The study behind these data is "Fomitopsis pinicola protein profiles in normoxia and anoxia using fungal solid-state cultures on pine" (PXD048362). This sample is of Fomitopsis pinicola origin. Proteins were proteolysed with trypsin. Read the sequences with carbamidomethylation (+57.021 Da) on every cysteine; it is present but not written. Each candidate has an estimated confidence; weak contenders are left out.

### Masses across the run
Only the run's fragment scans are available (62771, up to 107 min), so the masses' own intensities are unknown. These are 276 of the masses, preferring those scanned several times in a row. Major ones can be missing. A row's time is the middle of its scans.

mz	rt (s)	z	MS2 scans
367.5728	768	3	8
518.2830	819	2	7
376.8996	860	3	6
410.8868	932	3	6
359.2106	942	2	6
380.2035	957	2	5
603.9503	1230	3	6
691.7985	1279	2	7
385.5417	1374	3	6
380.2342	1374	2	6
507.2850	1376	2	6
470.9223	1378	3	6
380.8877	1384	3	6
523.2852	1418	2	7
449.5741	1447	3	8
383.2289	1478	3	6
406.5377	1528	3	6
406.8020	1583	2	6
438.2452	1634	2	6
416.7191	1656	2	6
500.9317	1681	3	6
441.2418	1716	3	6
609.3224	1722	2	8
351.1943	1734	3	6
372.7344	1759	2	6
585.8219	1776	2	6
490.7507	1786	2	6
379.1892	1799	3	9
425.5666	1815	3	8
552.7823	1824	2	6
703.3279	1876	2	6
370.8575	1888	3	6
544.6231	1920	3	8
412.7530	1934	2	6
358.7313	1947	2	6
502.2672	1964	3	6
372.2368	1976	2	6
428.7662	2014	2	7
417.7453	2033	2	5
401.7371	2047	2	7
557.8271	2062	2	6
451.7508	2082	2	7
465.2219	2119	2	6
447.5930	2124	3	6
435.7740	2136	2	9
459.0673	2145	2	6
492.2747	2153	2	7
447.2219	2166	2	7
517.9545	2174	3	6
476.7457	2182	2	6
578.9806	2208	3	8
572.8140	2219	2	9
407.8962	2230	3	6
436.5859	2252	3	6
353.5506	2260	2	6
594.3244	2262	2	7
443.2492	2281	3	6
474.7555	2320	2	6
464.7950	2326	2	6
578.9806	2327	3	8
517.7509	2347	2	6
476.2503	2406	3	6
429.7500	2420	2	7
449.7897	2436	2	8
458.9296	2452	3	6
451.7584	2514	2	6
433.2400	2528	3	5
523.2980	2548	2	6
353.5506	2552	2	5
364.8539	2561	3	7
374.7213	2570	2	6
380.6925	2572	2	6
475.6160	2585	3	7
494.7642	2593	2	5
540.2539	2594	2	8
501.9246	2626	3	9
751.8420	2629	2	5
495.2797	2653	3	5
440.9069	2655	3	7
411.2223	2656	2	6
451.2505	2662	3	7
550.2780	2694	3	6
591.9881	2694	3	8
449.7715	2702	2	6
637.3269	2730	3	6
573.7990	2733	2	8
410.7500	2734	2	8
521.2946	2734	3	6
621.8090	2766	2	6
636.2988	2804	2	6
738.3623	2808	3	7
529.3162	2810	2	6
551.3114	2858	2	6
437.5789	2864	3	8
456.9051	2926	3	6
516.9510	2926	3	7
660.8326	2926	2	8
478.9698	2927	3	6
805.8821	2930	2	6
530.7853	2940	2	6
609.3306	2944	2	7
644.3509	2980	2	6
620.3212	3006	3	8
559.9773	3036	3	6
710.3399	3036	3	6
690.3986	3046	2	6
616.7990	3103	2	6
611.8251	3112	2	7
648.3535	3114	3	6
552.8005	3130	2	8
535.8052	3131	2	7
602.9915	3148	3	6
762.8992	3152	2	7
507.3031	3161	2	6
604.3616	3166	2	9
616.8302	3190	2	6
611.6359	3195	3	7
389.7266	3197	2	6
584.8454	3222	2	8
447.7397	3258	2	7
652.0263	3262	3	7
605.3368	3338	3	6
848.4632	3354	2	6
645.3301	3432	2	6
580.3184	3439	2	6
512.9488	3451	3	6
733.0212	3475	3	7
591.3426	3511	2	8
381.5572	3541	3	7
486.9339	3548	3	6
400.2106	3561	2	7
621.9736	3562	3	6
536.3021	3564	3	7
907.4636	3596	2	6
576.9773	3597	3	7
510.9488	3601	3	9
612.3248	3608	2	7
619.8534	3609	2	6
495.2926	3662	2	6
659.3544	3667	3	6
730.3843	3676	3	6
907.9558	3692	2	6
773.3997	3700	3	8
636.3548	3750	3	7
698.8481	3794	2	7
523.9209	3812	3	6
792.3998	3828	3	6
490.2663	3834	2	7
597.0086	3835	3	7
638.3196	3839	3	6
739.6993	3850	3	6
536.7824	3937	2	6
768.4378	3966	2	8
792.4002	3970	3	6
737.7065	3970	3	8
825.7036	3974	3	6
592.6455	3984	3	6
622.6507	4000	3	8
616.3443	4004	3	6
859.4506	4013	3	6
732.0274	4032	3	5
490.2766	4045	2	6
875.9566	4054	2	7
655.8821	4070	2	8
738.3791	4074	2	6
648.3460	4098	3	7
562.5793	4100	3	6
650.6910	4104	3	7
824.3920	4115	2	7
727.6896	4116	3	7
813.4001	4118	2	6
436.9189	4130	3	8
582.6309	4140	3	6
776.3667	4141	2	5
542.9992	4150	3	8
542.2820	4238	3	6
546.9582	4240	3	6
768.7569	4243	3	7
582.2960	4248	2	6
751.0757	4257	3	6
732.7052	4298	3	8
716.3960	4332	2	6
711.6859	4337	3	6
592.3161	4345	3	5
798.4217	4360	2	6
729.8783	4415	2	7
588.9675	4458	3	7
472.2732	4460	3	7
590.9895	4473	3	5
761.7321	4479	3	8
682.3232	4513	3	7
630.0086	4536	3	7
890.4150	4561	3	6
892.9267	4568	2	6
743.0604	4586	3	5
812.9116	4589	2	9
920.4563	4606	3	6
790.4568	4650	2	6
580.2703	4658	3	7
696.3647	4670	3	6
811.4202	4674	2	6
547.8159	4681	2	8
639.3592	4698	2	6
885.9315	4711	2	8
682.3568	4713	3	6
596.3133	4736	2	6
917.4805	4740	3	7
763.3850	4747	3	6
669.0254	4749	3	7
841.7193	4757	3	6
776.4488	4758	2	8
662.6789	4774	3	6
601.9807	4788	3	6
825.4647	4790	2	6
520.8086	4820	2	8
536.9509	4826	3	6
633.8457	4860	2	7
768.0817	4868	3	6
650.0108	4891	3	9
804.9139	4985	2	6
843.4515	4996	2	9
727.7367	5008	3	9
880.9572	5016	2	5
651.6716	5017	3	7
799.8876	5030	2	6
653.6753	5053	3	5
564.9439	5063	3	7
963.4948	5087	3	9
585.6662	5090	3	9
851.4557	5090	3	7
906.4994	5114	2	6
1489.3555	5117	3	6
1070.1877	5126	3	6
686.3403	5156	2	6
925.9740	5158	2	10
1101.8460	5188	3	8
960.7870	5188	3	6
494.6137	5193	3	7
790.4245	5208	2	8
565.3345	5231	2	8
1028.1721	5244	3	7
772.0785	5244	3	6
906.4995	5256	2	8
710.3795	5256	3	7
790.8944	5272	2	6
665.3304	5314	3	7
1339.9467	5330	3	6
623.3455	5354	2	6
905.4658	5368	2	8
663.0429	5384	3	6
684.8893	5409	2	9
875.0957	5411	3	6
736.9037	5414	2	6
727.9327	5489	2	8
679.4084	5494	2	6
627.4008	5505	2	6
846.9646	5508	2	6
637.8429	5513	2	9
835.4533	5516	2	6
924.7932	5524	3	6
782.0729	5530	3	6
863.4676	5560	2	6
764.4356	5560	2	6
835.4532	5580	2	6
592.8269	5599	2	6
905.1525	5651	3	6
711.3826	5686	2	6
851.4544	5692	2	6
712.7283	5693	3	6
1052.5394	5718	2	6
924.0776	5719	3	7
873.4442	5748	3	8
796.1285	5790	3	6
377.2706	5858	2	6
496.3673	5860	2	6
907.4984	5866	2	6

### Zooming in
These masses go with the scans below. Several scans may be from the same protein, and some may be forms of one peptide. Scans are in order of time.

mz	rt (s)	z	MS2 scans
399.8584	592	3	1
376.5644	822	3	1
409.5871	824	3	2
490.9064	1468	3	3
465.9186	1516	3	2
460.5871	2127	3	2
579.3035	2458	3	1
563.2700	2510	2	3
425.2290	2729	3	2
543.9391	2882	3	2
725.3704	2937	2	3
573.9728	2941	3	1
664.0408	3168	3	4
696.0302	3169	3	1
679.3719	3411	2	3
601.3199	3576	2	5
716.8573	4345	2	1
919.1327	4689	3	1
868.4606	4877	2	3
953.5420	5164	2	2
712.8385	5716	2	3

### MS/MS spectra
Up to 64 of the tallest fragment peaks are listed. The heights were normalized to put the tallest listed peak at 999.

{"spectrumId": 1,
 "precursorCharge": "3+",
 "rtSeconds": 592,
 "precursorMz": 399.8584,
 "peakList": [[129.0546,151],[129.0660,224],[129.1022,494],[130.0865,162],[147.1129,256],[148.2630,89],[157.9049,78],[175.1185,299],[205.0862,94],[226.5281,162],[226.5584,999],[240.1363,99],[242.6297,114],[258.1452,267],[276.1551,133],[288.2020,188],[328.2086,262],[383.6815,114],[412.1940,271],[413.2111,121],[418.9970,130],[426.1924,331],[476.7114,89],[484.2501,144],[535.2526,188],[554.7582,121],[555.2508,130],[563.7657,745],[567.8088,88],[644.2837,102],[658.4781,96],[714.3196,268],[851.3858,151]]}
Candidate peptides:
#1 AGGDRQEAHEK	0.99
Protein: Adenylosuccinate lyase (FOMPIDRAFT_1124769, S8E3B3, Fomitopsis schrenkii)
Identified fragments: y1 (147.1129) | y2 (276.1551) | y3 (413.2111) | y4 (484.2501) | y4++ (242.6297) | y9++ (535.2526) | y10++ (563.7657) | b2 (129.0660) | b7 (714.3196) | y1-H2O (129.1022) | y1-NH3 (130.0865) | y2-H2O (258.1452) | y10-H2O++ (554.7582) | y10-NH3++ (555.2508)

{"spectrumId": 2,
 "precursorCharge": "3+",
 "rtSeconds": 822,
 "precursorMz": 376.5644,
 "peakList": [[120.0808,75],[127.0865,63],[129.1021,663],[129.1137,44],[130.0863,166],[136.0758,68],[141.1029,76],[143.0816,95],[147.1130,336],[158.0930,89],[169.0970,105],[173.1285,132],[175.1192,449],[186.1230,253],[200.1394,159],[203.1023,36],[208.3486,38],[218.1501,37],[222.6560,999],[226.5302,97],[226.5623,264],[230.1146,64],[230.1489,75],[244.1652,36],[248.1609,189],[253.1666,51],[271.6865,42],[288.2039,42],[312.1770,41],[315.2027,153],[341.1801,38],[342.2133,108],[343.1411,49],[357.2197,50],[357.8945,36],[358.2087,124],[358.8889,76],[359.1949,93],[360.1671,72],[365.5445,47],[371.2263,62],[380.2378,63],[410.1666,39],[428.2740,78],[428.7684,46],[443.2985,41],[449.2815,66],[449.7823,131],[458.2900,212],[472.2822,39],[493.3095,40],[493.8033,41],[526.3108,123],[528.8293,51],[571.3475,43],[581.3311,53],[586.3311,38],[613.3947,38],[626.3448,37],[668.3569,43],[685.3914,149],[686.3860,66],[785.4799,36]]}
Candidate peptides:
#1 AASIKDVKPAK	0.99
Protein: Uncharacterized protein (FOMPIDRAFT_1021091, S8ESN2, Fomitopsis schrenkii)
Identified fragments: y1 (147.1130) | y2 (218.1501) | y3 (315.2027) | y4 (443.2985) | y5++ (271.6865) | y7 (785.4799) | y8++ (449.7823) | y9++ (493.3095) | y10++ (528.8293) | b2 (143.0816) | b3 (230.1146) | b6 (586.3311) | b7 (685.3914) | y1-H2O (129.1021) | y1-NH3 (130.0863) | y2-H2O (200.1394) | b7-NH3 (668.3569)

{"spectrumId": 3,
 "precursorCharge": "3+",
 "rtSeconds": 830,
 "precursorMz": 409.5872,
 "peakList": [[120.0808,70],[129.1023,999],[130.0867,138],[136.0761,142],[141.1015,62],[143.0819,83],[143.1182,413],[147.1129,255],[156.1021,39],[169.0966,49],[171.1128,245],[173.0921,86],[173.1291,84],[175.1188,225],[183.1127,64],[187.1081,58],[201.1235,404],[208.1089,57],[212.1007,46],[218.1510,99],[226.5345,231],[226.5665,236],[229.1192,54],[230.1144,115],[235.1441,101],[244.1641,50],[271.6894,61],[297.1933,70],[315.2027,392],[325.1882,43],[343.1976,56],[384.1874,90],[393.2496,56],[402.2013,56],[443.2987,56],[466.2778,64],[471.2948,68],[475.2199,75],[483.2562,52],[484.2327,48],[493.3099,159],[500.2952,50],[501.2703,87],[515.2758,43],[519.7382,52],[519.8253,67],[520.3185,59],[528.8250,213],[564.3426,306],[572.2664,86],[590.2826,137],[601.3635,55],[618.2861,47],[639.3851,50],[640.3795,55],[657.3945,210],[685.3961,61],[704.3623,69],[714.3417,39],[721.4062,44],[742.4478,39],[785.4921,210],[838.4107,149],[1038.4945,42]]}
Relative to scan 2, the neutral mass is about 99.07 Da heavier. Recurring here: scan 2's y1, y2, y3, y4, y5++, y7, y9++ and y10++. Shifted by that mass: that scan's b6 to 685.3961 (b7 here).
Candidate peptides:
#1 VAASIKDVKPAK	0.99
Protein: Uncharacterized protein (FOMPIDRAFT_1021091, S8ESN2, Fomitopsis schrenkii)
Identified fragments: y1 (147.1129) | y2 (218.1510) | y3 (315.2027) | y4 (443.2987) | y5++ (271.6894) | y6 (657.3945) | y7 (785.4921) | y7++ (393.2496) | y9++ (493.3099) | y10++ (528.8250) | y11++ (564.3426) | b2 (171.1128) | b7 (685.3961) | b7++ (343.1976) | y1-H2O (129.1023) | y1-NH3 (130.0867) | y2-NH3 (201.1235) | y3-H2O (297.1933) | y6-H2O (639.3851) | y10-H2O++ (519.8253) | y10-NH3++ (520.3185) | a2 (143.1182) | internal PA-CO (141.1015) | internal AA (143.0819) | internal PA (169.0966) | internal AAS (230.1144) | internal KDVK (471.2948)

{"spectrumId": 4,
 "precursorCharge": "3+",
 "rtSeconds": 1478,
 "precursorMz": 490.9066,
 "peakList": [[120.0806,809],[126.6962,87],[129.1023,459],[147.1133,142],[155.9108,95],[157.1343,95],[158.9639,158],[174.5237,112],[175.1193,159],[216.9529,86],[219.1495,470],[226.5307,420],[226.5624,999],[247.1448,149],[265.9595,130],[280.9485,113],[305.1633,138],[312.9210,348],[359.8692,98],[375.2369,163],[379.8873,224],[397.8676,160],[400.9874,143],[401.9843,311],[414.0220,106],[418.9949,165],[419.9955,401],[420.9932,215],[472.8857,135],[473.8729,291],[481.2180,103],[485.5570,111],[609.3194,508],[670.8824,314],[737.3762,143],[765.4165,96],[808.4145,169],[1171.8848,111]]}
Candidate peptides:
#1 FVASEEAGAPPMHK	0.90
Protein: Uncharacterized protein (FOMPIDRAFT_1021091, S8ESN2, Fomitopsis schrenkii)
Identified fragments: y1 (147.1133) | y5 (609.3194) | y5++ (305.1633) | y7 (737.3762) | y8 (808.4145) | b2 (247.1448) | y1-H2O (129.1023) | a2 (219.1495) | Imm-F (120.0806)

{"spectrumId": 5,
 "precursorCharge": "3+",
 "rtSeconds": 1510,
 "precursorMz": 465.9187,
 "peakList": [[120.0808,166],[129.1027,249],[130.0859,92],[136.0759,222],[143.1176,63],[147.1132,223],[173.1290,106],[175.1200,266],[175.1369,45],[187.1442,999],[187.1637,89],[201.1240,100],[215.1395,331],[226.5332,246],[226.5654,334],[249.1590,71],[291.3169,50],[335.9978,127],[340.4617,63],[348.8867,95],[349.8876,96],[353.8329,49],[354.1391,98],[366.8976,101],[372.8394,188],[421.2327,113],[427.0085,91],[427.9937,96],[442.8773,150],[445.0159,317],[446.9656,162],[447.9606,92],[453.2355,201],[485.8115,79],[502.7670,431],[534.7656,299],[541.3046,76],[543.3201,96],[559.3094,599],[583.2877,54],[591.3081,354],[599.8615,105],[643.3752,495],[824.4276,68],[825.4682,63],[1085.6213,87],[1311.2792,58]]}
Candidate peptides:
#1 TLIYSGRPM[Oxidation]SVR	0.90
Protein: Uncharacterized protein (FOMPIDRAFT_1021091, S8ESN2, Fomitopsis schrenkii)
Identified fragments: y1 (175.1200) | y8++ (453.2355) | y9++ (534.7656) | y10++ (591.3081) | b2 (215.1395) | y9-CH4SO++ (502.7670) | y10-CH4SO++ (559.3094) | a2 (187.1442) | Imm-Y (136.0759)

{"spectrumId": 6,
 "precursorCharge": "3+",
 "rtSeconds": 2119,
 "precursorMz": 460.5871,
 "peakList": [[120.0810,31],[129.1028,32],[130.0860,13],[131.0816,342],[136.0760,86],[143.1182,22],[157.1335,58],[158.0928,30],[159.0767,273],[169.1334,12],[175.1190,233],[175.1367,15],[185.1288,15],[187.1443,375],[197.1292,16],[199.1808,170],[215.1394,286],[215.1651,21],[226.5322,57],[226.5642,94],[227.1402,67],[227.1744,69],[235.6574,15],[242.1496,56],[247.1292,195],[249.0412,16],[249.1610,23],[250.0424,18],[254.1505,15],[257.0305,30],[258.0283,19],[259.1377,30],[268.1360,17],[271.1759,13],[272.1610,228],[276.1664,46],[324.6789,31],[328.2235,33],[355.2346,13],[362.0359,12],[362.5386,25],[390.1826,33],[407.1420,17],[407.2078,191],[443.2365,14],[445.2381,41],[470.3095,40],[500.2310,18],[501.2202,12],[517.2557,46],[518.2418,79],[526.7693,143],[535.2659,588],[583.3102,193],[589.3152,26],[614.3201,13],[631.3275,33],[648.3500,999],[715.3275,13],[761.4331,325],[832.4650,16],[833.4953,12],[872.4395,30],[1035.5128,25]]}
Compared with scan 5, this peptide measures about 15.99 Da lighter. Recurring here: scan 5's b2 and y1. Shifted by that mass, divided by the ion's charge: scan 5's y8++ to 445.2381, y9++ to 526.7693, y10++ to 583.3102.
Candidate peptides:
#1 TLIYSGRPMSVR	0.90
Protein: Uncharacterized protein (FOMPIDRAFT_1021091, S8ESN2, Fomitopsis schrenkii)
Identified fragments: y1 (175.1190) | y5 (589.3152) | y8++ (445.2381) | y9++ (526.7693) | y10++ (583.3102) | b2 (215.1394) | b3 (328.2235) | y1-NH3 (158.0928) | y8-NH3 (872.4395) | y9-NH3 (1035.5128) | b2-H2O (197.1292) | a2 (187.1443) | Imm-Y (136.0760)

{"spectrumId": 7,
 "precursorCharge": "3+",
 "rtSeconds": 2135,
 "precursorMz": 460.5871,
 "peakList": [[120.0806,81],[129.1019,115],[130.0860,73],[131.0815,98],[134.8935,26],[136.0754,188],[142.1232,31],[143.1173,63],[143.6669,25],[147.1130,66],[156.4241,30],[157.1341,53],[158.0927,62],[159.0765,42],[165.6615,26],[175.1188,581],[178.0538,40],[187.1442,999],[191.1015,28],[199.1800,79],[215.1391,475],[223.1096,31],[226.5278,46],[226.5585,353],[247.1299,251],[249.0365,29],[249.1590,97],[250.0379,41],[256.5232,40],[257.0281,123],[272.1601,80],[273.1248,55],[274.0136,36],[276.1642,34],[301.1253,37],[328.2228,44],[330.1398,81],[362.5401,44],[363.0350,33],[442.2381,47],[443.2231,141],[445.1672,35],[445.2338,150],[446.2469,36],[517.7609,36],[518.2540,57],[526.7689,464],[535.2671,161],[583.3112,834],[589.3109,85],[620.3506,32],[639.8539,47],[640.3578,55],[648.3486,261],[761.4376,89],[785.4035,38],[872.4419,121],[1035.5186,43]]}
The same precursor as scan 6 and at about the same time. Shared peaks include scan 6's b2, b3, y1, y5, y8++, y9++ and y10++.
Candidate peptides:
#1 TLIYSGRPMSVR	0.99
Protein: Uncharacterized protein (FOMPIDRAFT_1021091, S8ESN2, Fomitopsis schrenkii)
Identified fragments: y1 (175.1188) | y5 (589.3109) | y8++ (445.2338) | y9++ (526.7689) | y10++ (583.3112) | y11++ (639.8539) | b2 (215.1391) | b3 (328.2228) | y1-NH3 (158.0927) | y7-NH3 (785.4035) | y8-NH3 (872.4419) | y9-H2O++ (517.7609) | y9-NH3++ (518.2540) | a2 (187.1442) | Imm-Y (136.0754) | y11++ isotope (640.3578)

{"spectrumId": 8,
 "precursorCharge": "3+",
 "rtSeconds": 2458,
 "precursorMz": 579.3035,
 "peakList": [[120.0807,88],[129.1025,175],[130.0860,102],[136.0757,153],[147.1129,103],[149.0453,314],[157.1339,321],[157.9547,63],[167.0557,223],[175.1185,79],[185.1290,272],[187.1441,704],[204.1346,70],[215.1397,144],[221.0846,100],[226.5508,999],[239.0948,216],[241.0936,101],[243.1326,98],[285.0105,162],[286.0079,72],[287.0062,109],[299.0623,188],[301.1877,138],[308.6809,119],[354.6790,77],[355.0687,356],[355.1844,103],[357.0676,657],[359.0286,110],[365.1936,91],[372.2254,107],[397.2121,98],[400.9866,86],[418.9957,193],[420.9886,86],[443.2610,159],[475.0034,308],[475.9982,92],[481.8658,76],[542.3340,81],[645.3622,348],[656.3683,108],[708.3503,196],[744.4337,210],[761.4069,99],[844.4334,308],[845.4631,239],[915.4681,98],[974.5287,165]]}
Candidate peptides:
#1 INHPVM[Oxidation]LAGMNVAAGPK	0.99
Protein: Uncharacterized protein (FOMPIDRAFT_1021091, S8ESN2, Fomitopsis schrenkii)
Identified fragments: y1 (147.1129) | y3 (301.1877) | y4 (372.2254) | y5 (443.2610) | y6 (542.3340) | y7 (656.3683) | y9 (844.4334) | y10 (915.4681) | b3 (365.1936) | b6 (708.3503) | b6++ (354.6790) | y1-H2O (129.1025) | y1-NH3 (130.0860)

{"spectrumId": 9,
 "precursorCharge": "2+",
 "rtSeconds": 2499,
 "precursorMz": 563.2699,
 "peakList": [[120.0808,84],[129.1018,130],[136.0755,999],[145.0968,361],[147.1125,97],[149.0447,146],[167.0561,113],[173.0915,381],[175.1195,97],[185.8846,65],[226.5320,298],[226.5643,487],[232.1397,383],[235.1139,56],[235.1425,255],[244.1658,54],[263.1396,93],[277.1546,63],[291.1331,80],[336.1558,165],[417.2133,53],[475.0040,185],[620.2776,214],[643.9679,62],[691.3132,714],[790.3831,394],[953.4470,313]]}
Candidate peptides:
#1 TAYVASWDGR	0.99
Protein: Uncharacterized protein (FOMPIDRAFT_1021091, S8ESN2, Fomitopsis schrenkii)
Identified fragments: y1 (175.1195) | y2 (232.1397) | y5 (620.2776) | y6 (691.3132) | y7 (790.3831) | y8 (953.4470) | b2 (173.0915) | b3 (336.1558) | b4-H2O (417.2133) | a2 (145.0968) | internal YV-CO (235.1425) | internal YV (263.1396) | Imm-Y (136.0755)

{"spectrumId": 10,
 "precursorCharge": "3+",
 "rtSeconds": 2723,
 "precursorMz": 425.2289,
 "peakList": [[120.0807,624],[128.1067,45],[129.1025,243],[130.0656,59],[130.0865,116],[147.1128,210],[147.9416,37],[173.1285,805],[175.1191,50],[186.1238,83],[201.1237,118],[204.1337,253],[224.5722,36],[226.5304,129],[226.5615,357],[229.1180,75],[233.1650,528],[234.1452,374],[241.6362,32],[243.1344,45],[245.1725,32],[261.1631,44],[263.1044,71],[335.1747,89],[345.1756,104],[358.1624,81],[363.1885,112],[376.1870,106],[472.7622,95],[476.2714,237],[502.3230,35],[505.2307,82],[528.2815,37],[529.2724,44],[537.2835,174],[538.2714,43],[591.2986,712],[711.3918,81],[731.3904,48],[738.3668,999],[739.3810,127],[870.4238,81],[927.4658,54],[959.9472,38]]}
Candidate peptides:
#1 SLEGRPWLMGK	0.99
Protein: Uncharacterized protein (FOMPIDRAFT_1021091, S8ESN2, Fomitopsis schrenkii)
Identified fragments: y1 (147.1128) | y2 (204.1337) | y3 (335.1747) | y6 (731.3904) | y8++ (472.7622) | y9++ (537.2835) | b2 (201.1237) | y1-H2O (129.1025) | y1-NH3 (130.0865) | y2-H2O (186.1238) | y9-H2O++ (528.2815) | a2 (173.1285)

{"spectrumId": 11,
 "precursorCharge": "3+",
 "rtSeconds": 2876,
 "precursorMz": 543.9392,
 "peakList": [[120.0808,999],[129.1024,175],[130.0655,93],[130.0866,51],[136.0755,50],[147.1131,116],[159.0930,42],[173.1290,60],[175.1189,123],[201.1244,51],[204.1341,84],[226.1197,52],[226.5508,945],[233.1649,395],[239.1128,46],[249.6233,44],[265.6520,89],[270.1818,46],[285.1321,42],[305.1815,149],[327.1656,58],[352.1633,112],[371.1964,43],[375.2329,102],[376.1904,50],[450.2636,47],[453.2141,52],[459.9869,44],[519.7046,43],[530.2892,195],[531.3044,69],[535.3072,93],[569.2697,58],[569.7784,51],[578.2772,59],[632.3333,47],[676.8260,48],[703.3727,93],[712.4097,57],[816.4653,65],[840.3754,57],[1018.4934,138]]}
Candidate peptides:
#1 FIDVHTSWNPQTGK	0.99
Protein: Uncharacterized protein (FOMPIDRAFT_1062930, S8DQJ9, Fomitopsis schrenkii)
Identified fragments: y1 (147.1131) | y2 (204.1341) | y3 (305.1815) | y5 (530.2892) | y5++ (265.6520) | y9 (1018.4934) | y10++ (578.2772) | b3 (376.1904) | y1-H2O (129.1024) | y1-NH3 (130.0866) | y10-H2O++ (569.2697) | y10-NH3++ (569.7784) | y12-NH3++ (676.8260) | a2 (233.1649) | internal PQ (226.1197) | internal HT (239.1128) | internal PQT (327.1656) | internal DVH (352.1633) | Imm-F (120.0808) | Imm-W (159.0930)

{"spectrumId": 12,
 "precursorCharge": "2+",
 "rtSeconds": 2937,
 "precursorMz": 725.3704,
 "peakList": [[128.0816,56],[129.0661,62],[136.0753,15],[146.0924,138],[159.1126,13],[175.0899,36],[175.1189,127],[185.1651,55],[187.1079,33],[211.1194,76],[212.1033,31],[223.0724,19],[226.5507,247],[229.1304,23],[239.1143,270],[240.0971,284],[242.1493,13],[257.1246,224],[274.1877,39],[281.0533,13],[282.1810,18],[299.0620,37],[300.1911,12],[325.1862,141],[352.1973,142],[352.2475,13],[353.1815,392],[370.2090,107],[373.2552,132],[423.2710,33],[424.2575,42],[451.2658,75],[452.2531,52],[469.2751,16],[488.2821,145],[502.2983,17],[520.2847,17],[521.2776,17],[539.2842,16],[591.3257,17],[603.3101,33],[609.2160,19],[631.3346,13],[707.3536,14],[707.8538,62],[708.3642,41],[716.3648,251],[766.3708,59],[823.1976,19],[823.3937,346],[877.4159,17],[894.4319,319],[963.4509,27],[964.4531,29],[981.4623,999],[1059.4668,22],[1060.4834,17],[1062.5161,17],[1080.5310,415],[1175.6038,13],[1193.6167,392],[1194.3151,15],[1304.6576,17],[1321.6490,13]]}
Candidate peptides:
#1 QQLVSAGYDDVVR	0.99
Protein: Uncharacterized protein (FOMPIDRAFT_1021091, S8ESN2, Fomitopsis schrenkii)
Identified fragments: y1 (175.1189) | y2 (274.1877) | y3 (373.2552) | y4 (488.2821) | y5 (603.3101) | y6 (766.3708) | y7 (823.3937) | y8 (894.4319) | y9 (981.4623) | y10 (1080.5310) | y11 (1193.6167) | b2 (257.1246) | b3 (370.2090) | b4 (469.2751) | y9-H2O (963.4509) | y10-H2O (1062.5161) | y11-H2O (1175.6038) | y12-NH3 (1304.6576) | b2-H2O (239.1143) | b2-NH3 (240.0971) | b3-H2O (352.1973) | b3-NH3 (353.1815) | b4-H2O (451.2658) | b4-NH3 (452.2531) | b5-NH3 (539.2842) | b10-H2O (1059.4668) | a2 (229.1304) | parent-H2O++ (716.3648) | internal AG (129.0661) | internal VS-CO (159.1126) | internal VS (187.1079) | internal QL (242.1493) | internal LVS-H2O (282.1810) | internal LVS (300.1911) | Imm-Y (136.0753) | y9-H2O isotope (964.4531)

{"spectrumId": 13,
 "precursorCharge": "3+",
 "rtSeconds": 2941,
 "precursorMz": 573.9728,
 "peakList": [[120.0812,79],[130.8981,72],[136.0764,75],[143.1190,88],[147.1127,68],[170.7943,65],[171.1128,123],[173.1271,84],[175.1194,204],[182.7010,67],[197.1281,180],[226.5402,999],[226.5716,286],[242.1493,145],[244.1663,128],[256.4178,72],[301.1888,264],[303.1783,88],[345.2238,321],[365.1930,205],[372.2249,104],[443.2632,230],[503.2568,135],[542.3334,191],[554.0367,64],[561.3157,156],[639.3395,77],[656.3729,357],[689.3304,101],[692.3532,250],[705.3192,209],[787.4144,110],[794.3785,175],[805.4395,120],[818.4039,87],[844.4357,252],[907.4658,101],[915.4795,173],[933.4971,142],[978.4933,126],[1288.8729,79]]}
Compared with scan 8, this peptide measures about 15.99 Da lighter. The peaks in common include that scan's y1, y3, y4, y5, y6, y7, y9 and y10. Shifted by that mass: that scan's b6 to 692.3532.
Candidate peptides:
#1 INHPVMLAGMNVAAGPK	0.99
Protein: Uncharacterized protein (FOMPIDRAFT_1021091, S8ESN2, Fomitopsis schrenkii)
Identified fragments: y1 (147.1127) | y2 (244.1663) | y3 (301.1888) | y4 (372.2249) | y5 (443.2632) | y6 (542.3334) | y7 (656.3729) | y8 (787.4144) | y9 (844.4357) | y10 (915.4795) | b3 (365.1930) | b5 (561.3157) | b6 (692.3532) | b7 (805.4395) | b9 (933.4971) | internal VA-CO (143.1190) | internal VA (171.1128) | internal PV (197.1281) | internal LAG (242.1493)

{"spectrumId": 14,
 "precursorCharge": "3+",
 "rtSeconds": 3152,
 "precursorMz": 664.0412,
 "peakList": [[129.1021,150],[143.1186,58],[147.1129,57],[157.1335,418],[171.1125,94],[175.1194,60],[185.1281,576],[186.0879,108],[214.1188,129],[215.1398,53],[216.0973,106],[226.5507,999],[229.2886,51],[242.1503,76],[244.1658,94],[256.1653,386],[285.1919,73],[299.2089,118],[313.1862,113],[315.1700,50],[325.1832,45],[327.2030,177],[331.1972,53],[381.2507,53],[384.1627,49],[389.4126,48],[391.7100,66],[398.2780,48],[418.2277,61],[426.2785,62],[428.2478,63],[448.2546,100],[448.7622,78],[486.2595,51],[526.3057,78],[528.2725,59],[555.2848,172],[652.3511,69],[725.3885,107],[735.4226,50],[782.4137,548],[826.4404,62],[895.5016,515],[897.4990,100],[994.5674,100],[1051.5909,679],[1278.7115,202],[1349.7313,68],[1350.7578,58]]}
Candidate peptides:
#1 LAAAVTNAGGIGVIGGIHSSPK	0.99
Protein: Uncharacterized protein (FOMPIDRAFT_1021091, S8ESN2, Fomitopsis schrenkii)
Identified fragments: y1 (147.1129) | y2 (244.1658) | y3 (331.1972) | y4 (418.2277) | y5 (555.2848) | y7 (725.3885) | y8 (782.4137) | y8++ (391.7100) | y9 (895.5016) | y9++ (448.2546) | y10 (994.5674) | y11 (1051.5909) | y11++ (526.3057) | y14 (1278.7115) | y15 (1349.7313) | b2 (185.1281) | b3 (256.1653) | b4 (327.2030) | b10 (826.4404) | y1-H2O (129.1021) | y3-H2O (313.1862) | a2 (157.1335) | a4 (299.2089) | internal AV-CO (143.1186) | internal AV (171.1125) | internal NA (186.0879) | internal AAA (214.1188) | internal TN (216.0973) | internal AAV (242.1503)

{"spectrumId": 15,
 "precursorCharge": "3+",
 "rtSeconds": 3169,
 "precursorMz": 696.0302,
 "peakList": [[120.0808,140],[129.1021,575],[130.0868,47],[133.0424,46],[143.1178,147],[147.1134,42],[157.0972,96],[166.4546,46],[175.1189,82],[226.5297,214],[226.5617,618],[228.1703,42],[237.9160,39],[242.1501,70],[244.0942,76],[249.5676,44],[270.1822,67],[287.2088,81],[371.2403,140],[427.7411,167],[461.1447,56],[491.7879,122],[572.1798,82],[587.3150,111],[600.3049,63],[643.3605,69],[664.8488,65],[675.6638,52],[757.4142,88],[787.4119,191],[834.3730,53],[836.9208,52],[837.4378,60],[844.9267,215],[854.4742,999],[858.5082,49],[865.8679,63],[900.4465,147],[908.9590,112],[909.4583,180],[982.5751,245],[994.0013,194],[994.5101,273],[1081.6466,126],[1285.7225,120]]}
Candidate peptides:
#1 VGLQDCQGFVKPGISEPVR	0.99
Protein: Uncharacterized protein (FOMPIDRAFT_1062930, S8DQJ9, Fomitopsis schrenkii)
Identified fragments: y1 (175.1189) | y3 (371.2403) | y5 (587.3150) | y7 (757.4142) | y8 (854.4742) | y8++ (427.7411) | y9 (982.5751) | y9++ (491.7879) | y10 (1081.6466) | y12 (1285.7225) | y12++ (643.3605) | y14++ (787.4119) | y15++ (844.9267) | y16++ (908.9590) | y18++ (994.0013) | b2 (157.0972) | b3 (270.1822) | y8-NH3 (837.4378) | y16-NH3++ (900.4465) | a2 (129.1021) | internal VK (228.1703) | internal LQ (242.1501) | internal QD (244.0942) | internal DCQG (461.1447) | Imm-F (120.0808) | Imm-C(cam) (133.0424) | y16++ isotope (909.4583) | y18++ isotope (994.5101)

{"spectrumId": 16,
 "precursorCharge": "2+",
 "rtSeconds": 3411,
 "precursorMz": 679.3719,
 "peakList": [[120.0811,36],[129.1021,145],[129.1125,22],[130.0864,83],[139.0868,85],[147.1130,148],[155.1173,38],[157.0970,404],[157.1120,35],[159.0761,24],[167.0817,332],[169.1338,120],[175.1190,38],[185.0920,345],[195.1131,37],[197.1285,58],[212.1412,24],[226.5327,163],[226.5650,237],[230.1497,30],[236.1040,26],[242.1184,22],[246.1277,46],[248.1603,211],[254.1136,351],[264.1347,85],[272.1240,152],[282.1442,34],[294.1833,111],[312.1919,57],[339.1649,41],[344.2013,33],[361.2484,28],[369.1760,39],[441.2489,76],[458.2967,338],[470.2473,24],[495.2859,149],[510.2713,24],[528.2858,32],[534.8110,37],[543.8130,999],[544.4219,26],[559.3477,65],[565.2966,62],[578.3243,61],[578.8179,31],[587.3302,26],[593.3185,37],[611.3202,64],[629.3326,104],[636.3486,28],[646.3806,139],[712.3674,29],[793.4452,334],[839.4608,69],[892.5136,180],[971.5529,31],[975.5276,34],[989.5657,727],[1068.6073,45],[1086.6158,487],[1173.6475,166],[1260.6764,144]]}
Candidate peptides:
#1 PSSPPVFSTPLTK	0.99
Protein: Uncharacterized protein (FOMPIDRAFT_1021091, S8ESN2, Fomitopsis schrenkii)
Identified fragments: y1 (147.1130) | y2 (248.1603) | y3 (361.2484) | y4 (458.2967) | y5 (559.3477) | y6 (646.3806) | y7 (793.4452) | y8 (892.5136) | y9 (989.5657) | y9++ (495.2859) | y10 (1086.6158) | y10++ (543.8130) | y11 (1173.6475) | y11++ (587.3302) | y12 (1260.6764) | b2 (185.0920) | b3 (272.1240) | b4 (369.1760) | b6 (565.2966) | b7 (712.3674) | y1-H2O (129.1021) | y1-NH3 (130.0864) | y2-H2O (230.1497) | y9-H2O (971.5529) | y10-H2O (1068.6073) | y10-H2O++ (534.8110) | y11-H2O++ (578.3243) | y11-NH3++ (578.8179) | b2-H2O (167.0817) | b3-H2O (254.1136) | a2 (157.0970) | internal PV-CO (169.1338) | internal PP (195.1131) | internal PV (197.1285) | internal SPP-H2O (264.1347) | internal SPP (282.1442) | internal PPV (294.1833) | internal TPL (312.1919) | internal PPVF (441.2489) | internal PPVFST (629.3326) | Imm-F (120.0811)

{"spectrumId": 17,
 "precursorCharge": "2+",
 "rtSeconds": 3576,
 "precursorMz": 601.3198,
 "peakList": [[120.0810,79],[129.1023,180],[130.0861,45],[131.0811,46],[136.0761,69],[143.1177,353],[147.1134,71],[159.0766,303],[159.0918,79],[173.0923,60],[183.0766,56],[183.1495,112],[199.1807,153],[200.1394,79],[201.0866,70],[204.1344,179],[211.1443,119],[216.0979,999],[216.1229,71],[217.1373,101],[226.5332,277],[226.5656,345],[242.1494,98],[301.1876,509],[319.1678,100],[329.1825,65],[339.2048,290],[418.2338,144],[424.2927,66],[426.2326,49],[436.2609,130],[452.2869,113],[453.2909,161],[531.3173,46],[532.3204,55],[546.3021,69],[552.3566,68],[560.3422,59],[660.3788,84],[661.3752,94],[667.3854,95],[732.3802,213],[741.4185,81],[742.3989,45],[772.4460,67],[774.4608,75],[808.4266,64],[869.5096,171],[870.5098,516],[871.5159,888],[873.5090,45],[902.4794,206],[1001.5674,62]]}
Candidate peptides:
#1 EAVGLWQVGSR	0.90
Protein: Uncharacterized protein (FOMPIDRAFT_1062930, S8DQJ9, Fomitopsis schrenkii)
Identified fragments: y3 (319.1678) | y4 (418.2338) | y5 (546.3021) | y6 (732.3802) | y8 (902.4794) | y9 (1001.5674) | b2 (201.0866) | b2-H2O (183.0766) | a2 (173.0923) | Imm-W (159.0918)

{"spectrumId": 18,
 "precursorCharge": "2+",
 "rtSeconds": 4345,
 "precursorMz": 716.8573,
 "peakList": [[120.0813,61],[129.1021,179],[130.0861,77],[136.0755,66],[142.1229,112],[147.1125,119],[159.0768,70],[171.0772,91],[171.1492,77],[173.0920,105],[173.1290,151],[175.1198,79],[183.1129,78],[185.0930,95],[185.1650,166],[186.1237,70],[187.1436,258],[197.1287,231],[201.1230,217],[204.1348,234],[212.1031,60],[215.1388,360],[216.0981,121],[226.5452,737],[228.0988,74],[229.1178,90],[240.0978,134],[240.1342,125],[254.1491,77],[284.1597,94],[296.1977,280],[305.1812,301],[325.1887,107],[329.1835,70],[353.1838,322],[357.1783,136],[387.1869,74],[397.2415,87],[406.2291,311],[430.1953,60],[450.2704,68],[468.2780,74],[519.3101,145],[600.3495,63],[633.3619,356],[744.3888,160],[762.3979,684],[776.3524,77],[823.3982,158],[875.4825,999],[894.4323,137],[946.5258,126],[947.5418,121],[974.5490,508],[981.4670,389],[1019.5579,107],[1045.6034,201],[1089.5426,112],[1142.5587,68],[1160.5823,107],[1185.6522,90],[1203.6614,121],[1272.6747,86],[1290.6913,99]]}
Against scan 12, the neutral mass is about 17.03 Da lighter. Shared peaks include that scan's y1, y7, y8 and y9. Moved by the same mass: that scan's b2 to 240.0978, b3 to 353.1838.
Candidate peptides:
#1 [Gln->pyro-Glu]-QQLVSAGYDDVVR	0.90
Protein: Uncharacterized protein (FOMPIDRAFT_1021091, S8ESN2, Fomitopsis schrenkii)
Identified fragments: y1 (175.1198) | y7 (823.3982) | y8 (894.4323) | y9 (981.4670) | b2 (240.0978) | b3 (353.1838) | a2 (212.1031) | a3 (325.1887) | Imm-Y (136.0755)

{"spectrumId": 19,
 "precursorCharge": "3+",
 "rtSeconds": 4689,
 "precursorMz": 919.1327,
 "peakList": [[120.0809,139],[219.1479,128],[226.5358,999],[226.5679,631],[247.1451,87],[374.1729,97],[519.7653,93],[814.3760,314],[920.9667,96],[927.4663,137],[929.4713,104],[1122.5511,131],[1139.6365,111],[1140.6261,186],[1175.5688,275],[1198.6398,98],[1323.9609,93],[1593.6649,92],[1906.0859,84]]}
Candidate peptides:
#1 LLANLKEVEEPFESTQIGSSAMAYK	0.60
#2 another sequence or form	0.40
Protein: Adenylosuccinate lyase (FOMPIDRAFT_1124769, S8E3B3, Fomitopsis schrenkii), if the peptide is right
Identified fragments: y8 (814.3760) | y9 (927.4663) | b10 (1139.6365) | b21++ (1122.5511) | internal EPF (374.1729) | Imm-F (120.0809)

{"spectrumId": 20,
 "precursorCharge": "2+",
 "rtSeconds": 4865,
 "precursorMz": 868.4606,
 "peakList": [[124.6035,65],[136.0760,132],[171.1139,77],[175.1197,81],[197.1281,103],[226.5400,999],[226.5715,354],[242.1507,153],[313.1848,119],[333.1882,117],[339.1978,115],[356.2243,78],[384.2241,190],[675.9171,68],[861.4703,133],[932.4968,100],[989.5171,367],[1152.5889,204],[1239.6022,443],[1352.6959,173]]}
Candidate peptides:
#1 GLAAALSYGASGVWVGTR	0.99
Protein: Uncharacterized protein (FOMPIDRAFT_1021091, S8ESN2, Fomitopsis schrenkii)
Identified fragments: y1 (175.1197) | y3 (333.1882) | y8 (861.4703) | y9 (932.4968) | y10 (989.5171) | y11 (1152.5889) | y12 (1239.6022) | y13 (1352.6959) | b2 (171.1139) | b3 (242.1507) | b4 (313.1848) | b5 (384.2241) | Imm-Y (136.0760)

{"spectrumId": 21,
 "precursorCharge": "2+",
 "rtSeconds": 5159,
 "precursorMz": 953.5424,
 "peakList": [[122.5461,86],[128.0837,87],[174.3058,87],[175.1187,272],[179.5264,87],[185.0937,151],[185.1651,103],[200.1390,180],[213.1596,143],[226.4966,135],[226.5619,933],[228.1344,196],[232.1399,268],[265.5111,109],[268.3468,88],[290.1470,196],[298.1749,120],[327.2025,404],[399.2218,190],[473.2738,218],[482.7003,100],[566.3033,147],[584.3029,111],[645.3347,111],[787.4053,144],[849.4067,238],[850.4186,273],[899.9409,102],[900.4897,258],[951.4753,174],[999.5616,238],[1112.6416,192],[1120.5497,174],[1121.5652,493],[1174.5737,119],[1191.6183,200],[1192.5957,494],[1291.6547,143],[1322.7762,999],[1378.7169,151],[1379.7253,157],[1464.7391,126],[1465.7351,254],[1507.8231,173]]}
Candidate peptides:
#1 SPLTGQPIIVIAAGGIADGR	0.99
Protein: Uncharacterized protein (FOMPIDRAFT_1021091, S8ESN2, Fomitopsis schrenkii)
Identified fragments: y1 (175.1187) | y2 (232.1399) | y7 (645.3347) | y9 (787.4053) | y10 (900.4897) | y11 (999.5616) | y12 (1112.6416) | y14 (1322.7762) | b2 (185.0937) | b3 (298.1749) | b4 (399.2218) | b6 (584.3029) | internal GGI (228.1344)

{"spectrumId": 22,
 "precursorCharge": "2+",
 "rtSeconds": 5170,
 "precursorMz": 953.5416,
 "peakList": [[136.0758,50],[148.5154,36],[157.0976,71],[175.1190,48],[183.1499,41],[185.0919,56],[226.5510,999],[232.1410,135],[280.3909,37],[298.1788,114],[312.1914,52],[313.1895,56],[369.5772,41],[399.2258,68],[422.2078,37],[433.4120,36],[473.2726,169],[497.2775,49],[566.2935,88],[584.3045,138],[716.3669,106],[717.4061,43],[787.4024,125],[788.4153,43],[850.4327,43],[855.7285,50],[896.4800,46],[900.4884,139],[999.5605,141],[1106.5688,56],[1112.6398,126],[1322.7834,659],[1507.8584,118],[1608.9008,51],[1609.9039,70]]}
Same precursor as scan 21 and at about the same time. Recurring here: scan 21's b6, y1, y2, y9, y10, y11, y12 and y14.
Candidate peptides:
#1 SPLTGQPIIVIAAGGIADGR	0.99
Protein: Uncharacterized protein (FOMPIDRAFT_1021091, S8ESN2, Fomitopsis schrenkii)
Identified fragments: y1 (175.1190) | y2 (232.1410) | y8 (716.3669) | y9 (787.4024) | y10 (900.4884) | y11 (999.5605) | y12 (1112.6398) | y14 (1322.7834) | y16 (1507.8584) | y17 (1608.9008) | b2 (185.0919) | b3 (298.1788) | b4 (399.2258) | b6 (584.3045) | y15-NH3++ (717.4061) | b6-H2O (566.2935) | a2 (157.0976) | internal PLT (312.1914) | internal IAAG (313.1895) | y17 isotope (1609.9039)

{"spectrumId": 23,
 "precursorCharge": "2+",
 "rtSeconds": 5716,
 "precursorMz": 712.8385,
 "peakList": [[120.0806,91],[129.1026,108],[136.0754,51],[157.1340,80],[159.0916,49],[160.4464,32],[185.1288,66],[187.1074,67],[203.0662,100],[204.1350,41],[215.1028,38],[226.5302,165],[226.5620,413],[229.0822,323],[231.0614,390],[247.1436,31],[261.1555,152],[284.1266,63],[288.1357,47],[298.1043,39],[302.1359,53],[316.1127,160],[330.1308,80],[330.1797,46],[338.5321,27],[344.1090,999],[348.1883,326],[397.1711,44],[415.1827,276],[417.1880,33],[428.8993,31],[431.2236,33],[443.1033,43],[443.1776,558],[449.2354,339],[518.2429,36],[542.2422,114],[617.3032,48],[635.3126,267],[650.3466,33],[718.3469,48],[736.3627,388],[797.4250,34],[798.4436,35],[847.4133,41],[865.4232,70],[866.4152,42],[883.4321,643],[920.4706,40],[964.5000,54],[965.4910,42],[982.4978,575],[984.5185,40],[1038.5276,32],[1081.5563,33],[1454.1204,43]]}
Candidate peptides:
#1 [Acetyl]-ADDVVFTWTSGGK	0.99
Protein: Uncharacterized protein (FOMPIDRAFT_1062930, S8DQJ9, Fomitopsis schrenkii)
Identified fragments: y2 (204.1350) | y3 (261.1555) | y4 (348.1883) | y5 (449.2354) | y6 (635.3126) | y7 (736.3627) | y8 (883.4321) | y9 (982.4978) | b2 (229.0822) | b3 (344.1090) | b4 (443.1776) | b5 (542.2422) | y1-H2O (129.1026) | y2-NH3 (187.1074) | y4-H2O (330.1797) | y5-H2O (431.2236) | y6-H2O (617.3032) | y7-H2O (718.3469) | y8-H2O (865.4232) | a3 (316.1127) | a4 (415.1827) | internal DD-CO (203.0662) | internal DV (215.1028) | internal DD (231.0614) | internal VF (247.1436) | internal TW (288.1357) | internal DDV (330.1308) | Imm-F (120.0806) | Imm-W (159.0916)

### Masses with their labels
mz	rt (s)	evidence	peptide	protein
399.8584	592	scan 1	AGGDRQEAHEK	Adenylosuccinate lyase (S8E3B3)
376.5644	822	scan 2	AASIKDVKPAK	Uncharacterized protein (S8ESN2)
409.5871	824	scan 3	VAASIKDVKPAK	Uncharacterized protein (S8ESN2)
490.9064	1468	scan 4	FVASEEAGAPPMHK	Uncharacterized protein (S8ESN2)
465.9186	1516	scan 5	TLIYSGRPM[Oxidation]SVR	Uncharacterized protein (S8ESN2)
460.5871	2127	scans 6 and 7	TLIYSGRPMSVR	Uncharacterized protein (S8ESN2)
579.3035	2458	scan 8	INHPVM[Oxidation]LAGMNVAAGPK	Uncharacterized protein (S8ESN2)
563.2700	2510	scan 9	TAYVASWDGR	Uncharacterized protein (S8ESN2)
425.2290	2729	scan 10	SLEGRPWLMGK	Uncharacterized protein (S8ESN2)
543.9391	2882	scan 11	FIDVHTSWNPQTGK	Uncharacterized protein (S8DQJ9)
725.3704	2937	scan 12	QQLVSAGYDDVVR	Uncharacterized protein (S8ESN2)
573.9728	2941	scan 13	INHPVMLAGMNVAAGPK	Uncharacterized protein (S8ESN2)
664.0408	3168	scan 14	LAAAVTNAGGIGVIGGIHSSPK	Uncharacterized protein (S8ESN2)
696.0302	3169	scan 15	VGLQDCQGFVKPGISEPVR	Uncharacterized protein (S8DQJ9)
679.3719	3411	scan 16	PSSPPVFSTPLTK	Uncharacterized protein (S8ESN2)
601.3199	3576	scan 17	EAVGLWQVGSR	Uncharacterized protein (S8DQJ9)
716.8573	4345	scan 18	[Gln->pyro-Glu]-QQLVSAGYDDVVR	Uncharacterized protein (S8ESN2)
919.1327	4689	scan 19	LLANLKEVEEPFESTQIGSSAMAYK (uncertain)	Adenylosuccinate lyase (S8E3B3), if the peptide is right
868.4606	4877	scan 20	GLAAALSYGASGVWVGTR	Uncharacterized protein (S8ESN2)
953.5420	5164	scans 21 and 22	SPLTGQPIIVIAAGGIADGR	Uncharacterized protein (S8ESN2)
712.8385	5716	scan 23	[Acetyl]-ADDVVFTWTSGGK	Uncharacterized protein (S8DQJ9)

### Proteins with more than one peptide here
- Scans 2, 3, 4, 5, 6, 7, 8, 9, 10, 12, 13, 14, 16, 18, 20, 21 and 22: 12 peptides of Uncharacterized protein (FOMPIDRAFT_1021091, S8ESN2, Fomitopsis schrenkii). These scans cover residues 2-14, 18-56, 191-267, 269-278 and 304-326 of its 358 residues.
- Scans 11, 15, 17 and 23: 4 peptides of Uncharacterized protein (FOMPIDRAFT_1062930, S8DQJ9, Fomitopsis schrenkii). These scans cover residues 2-14, 30-40 and 142-174 of its 193 residues.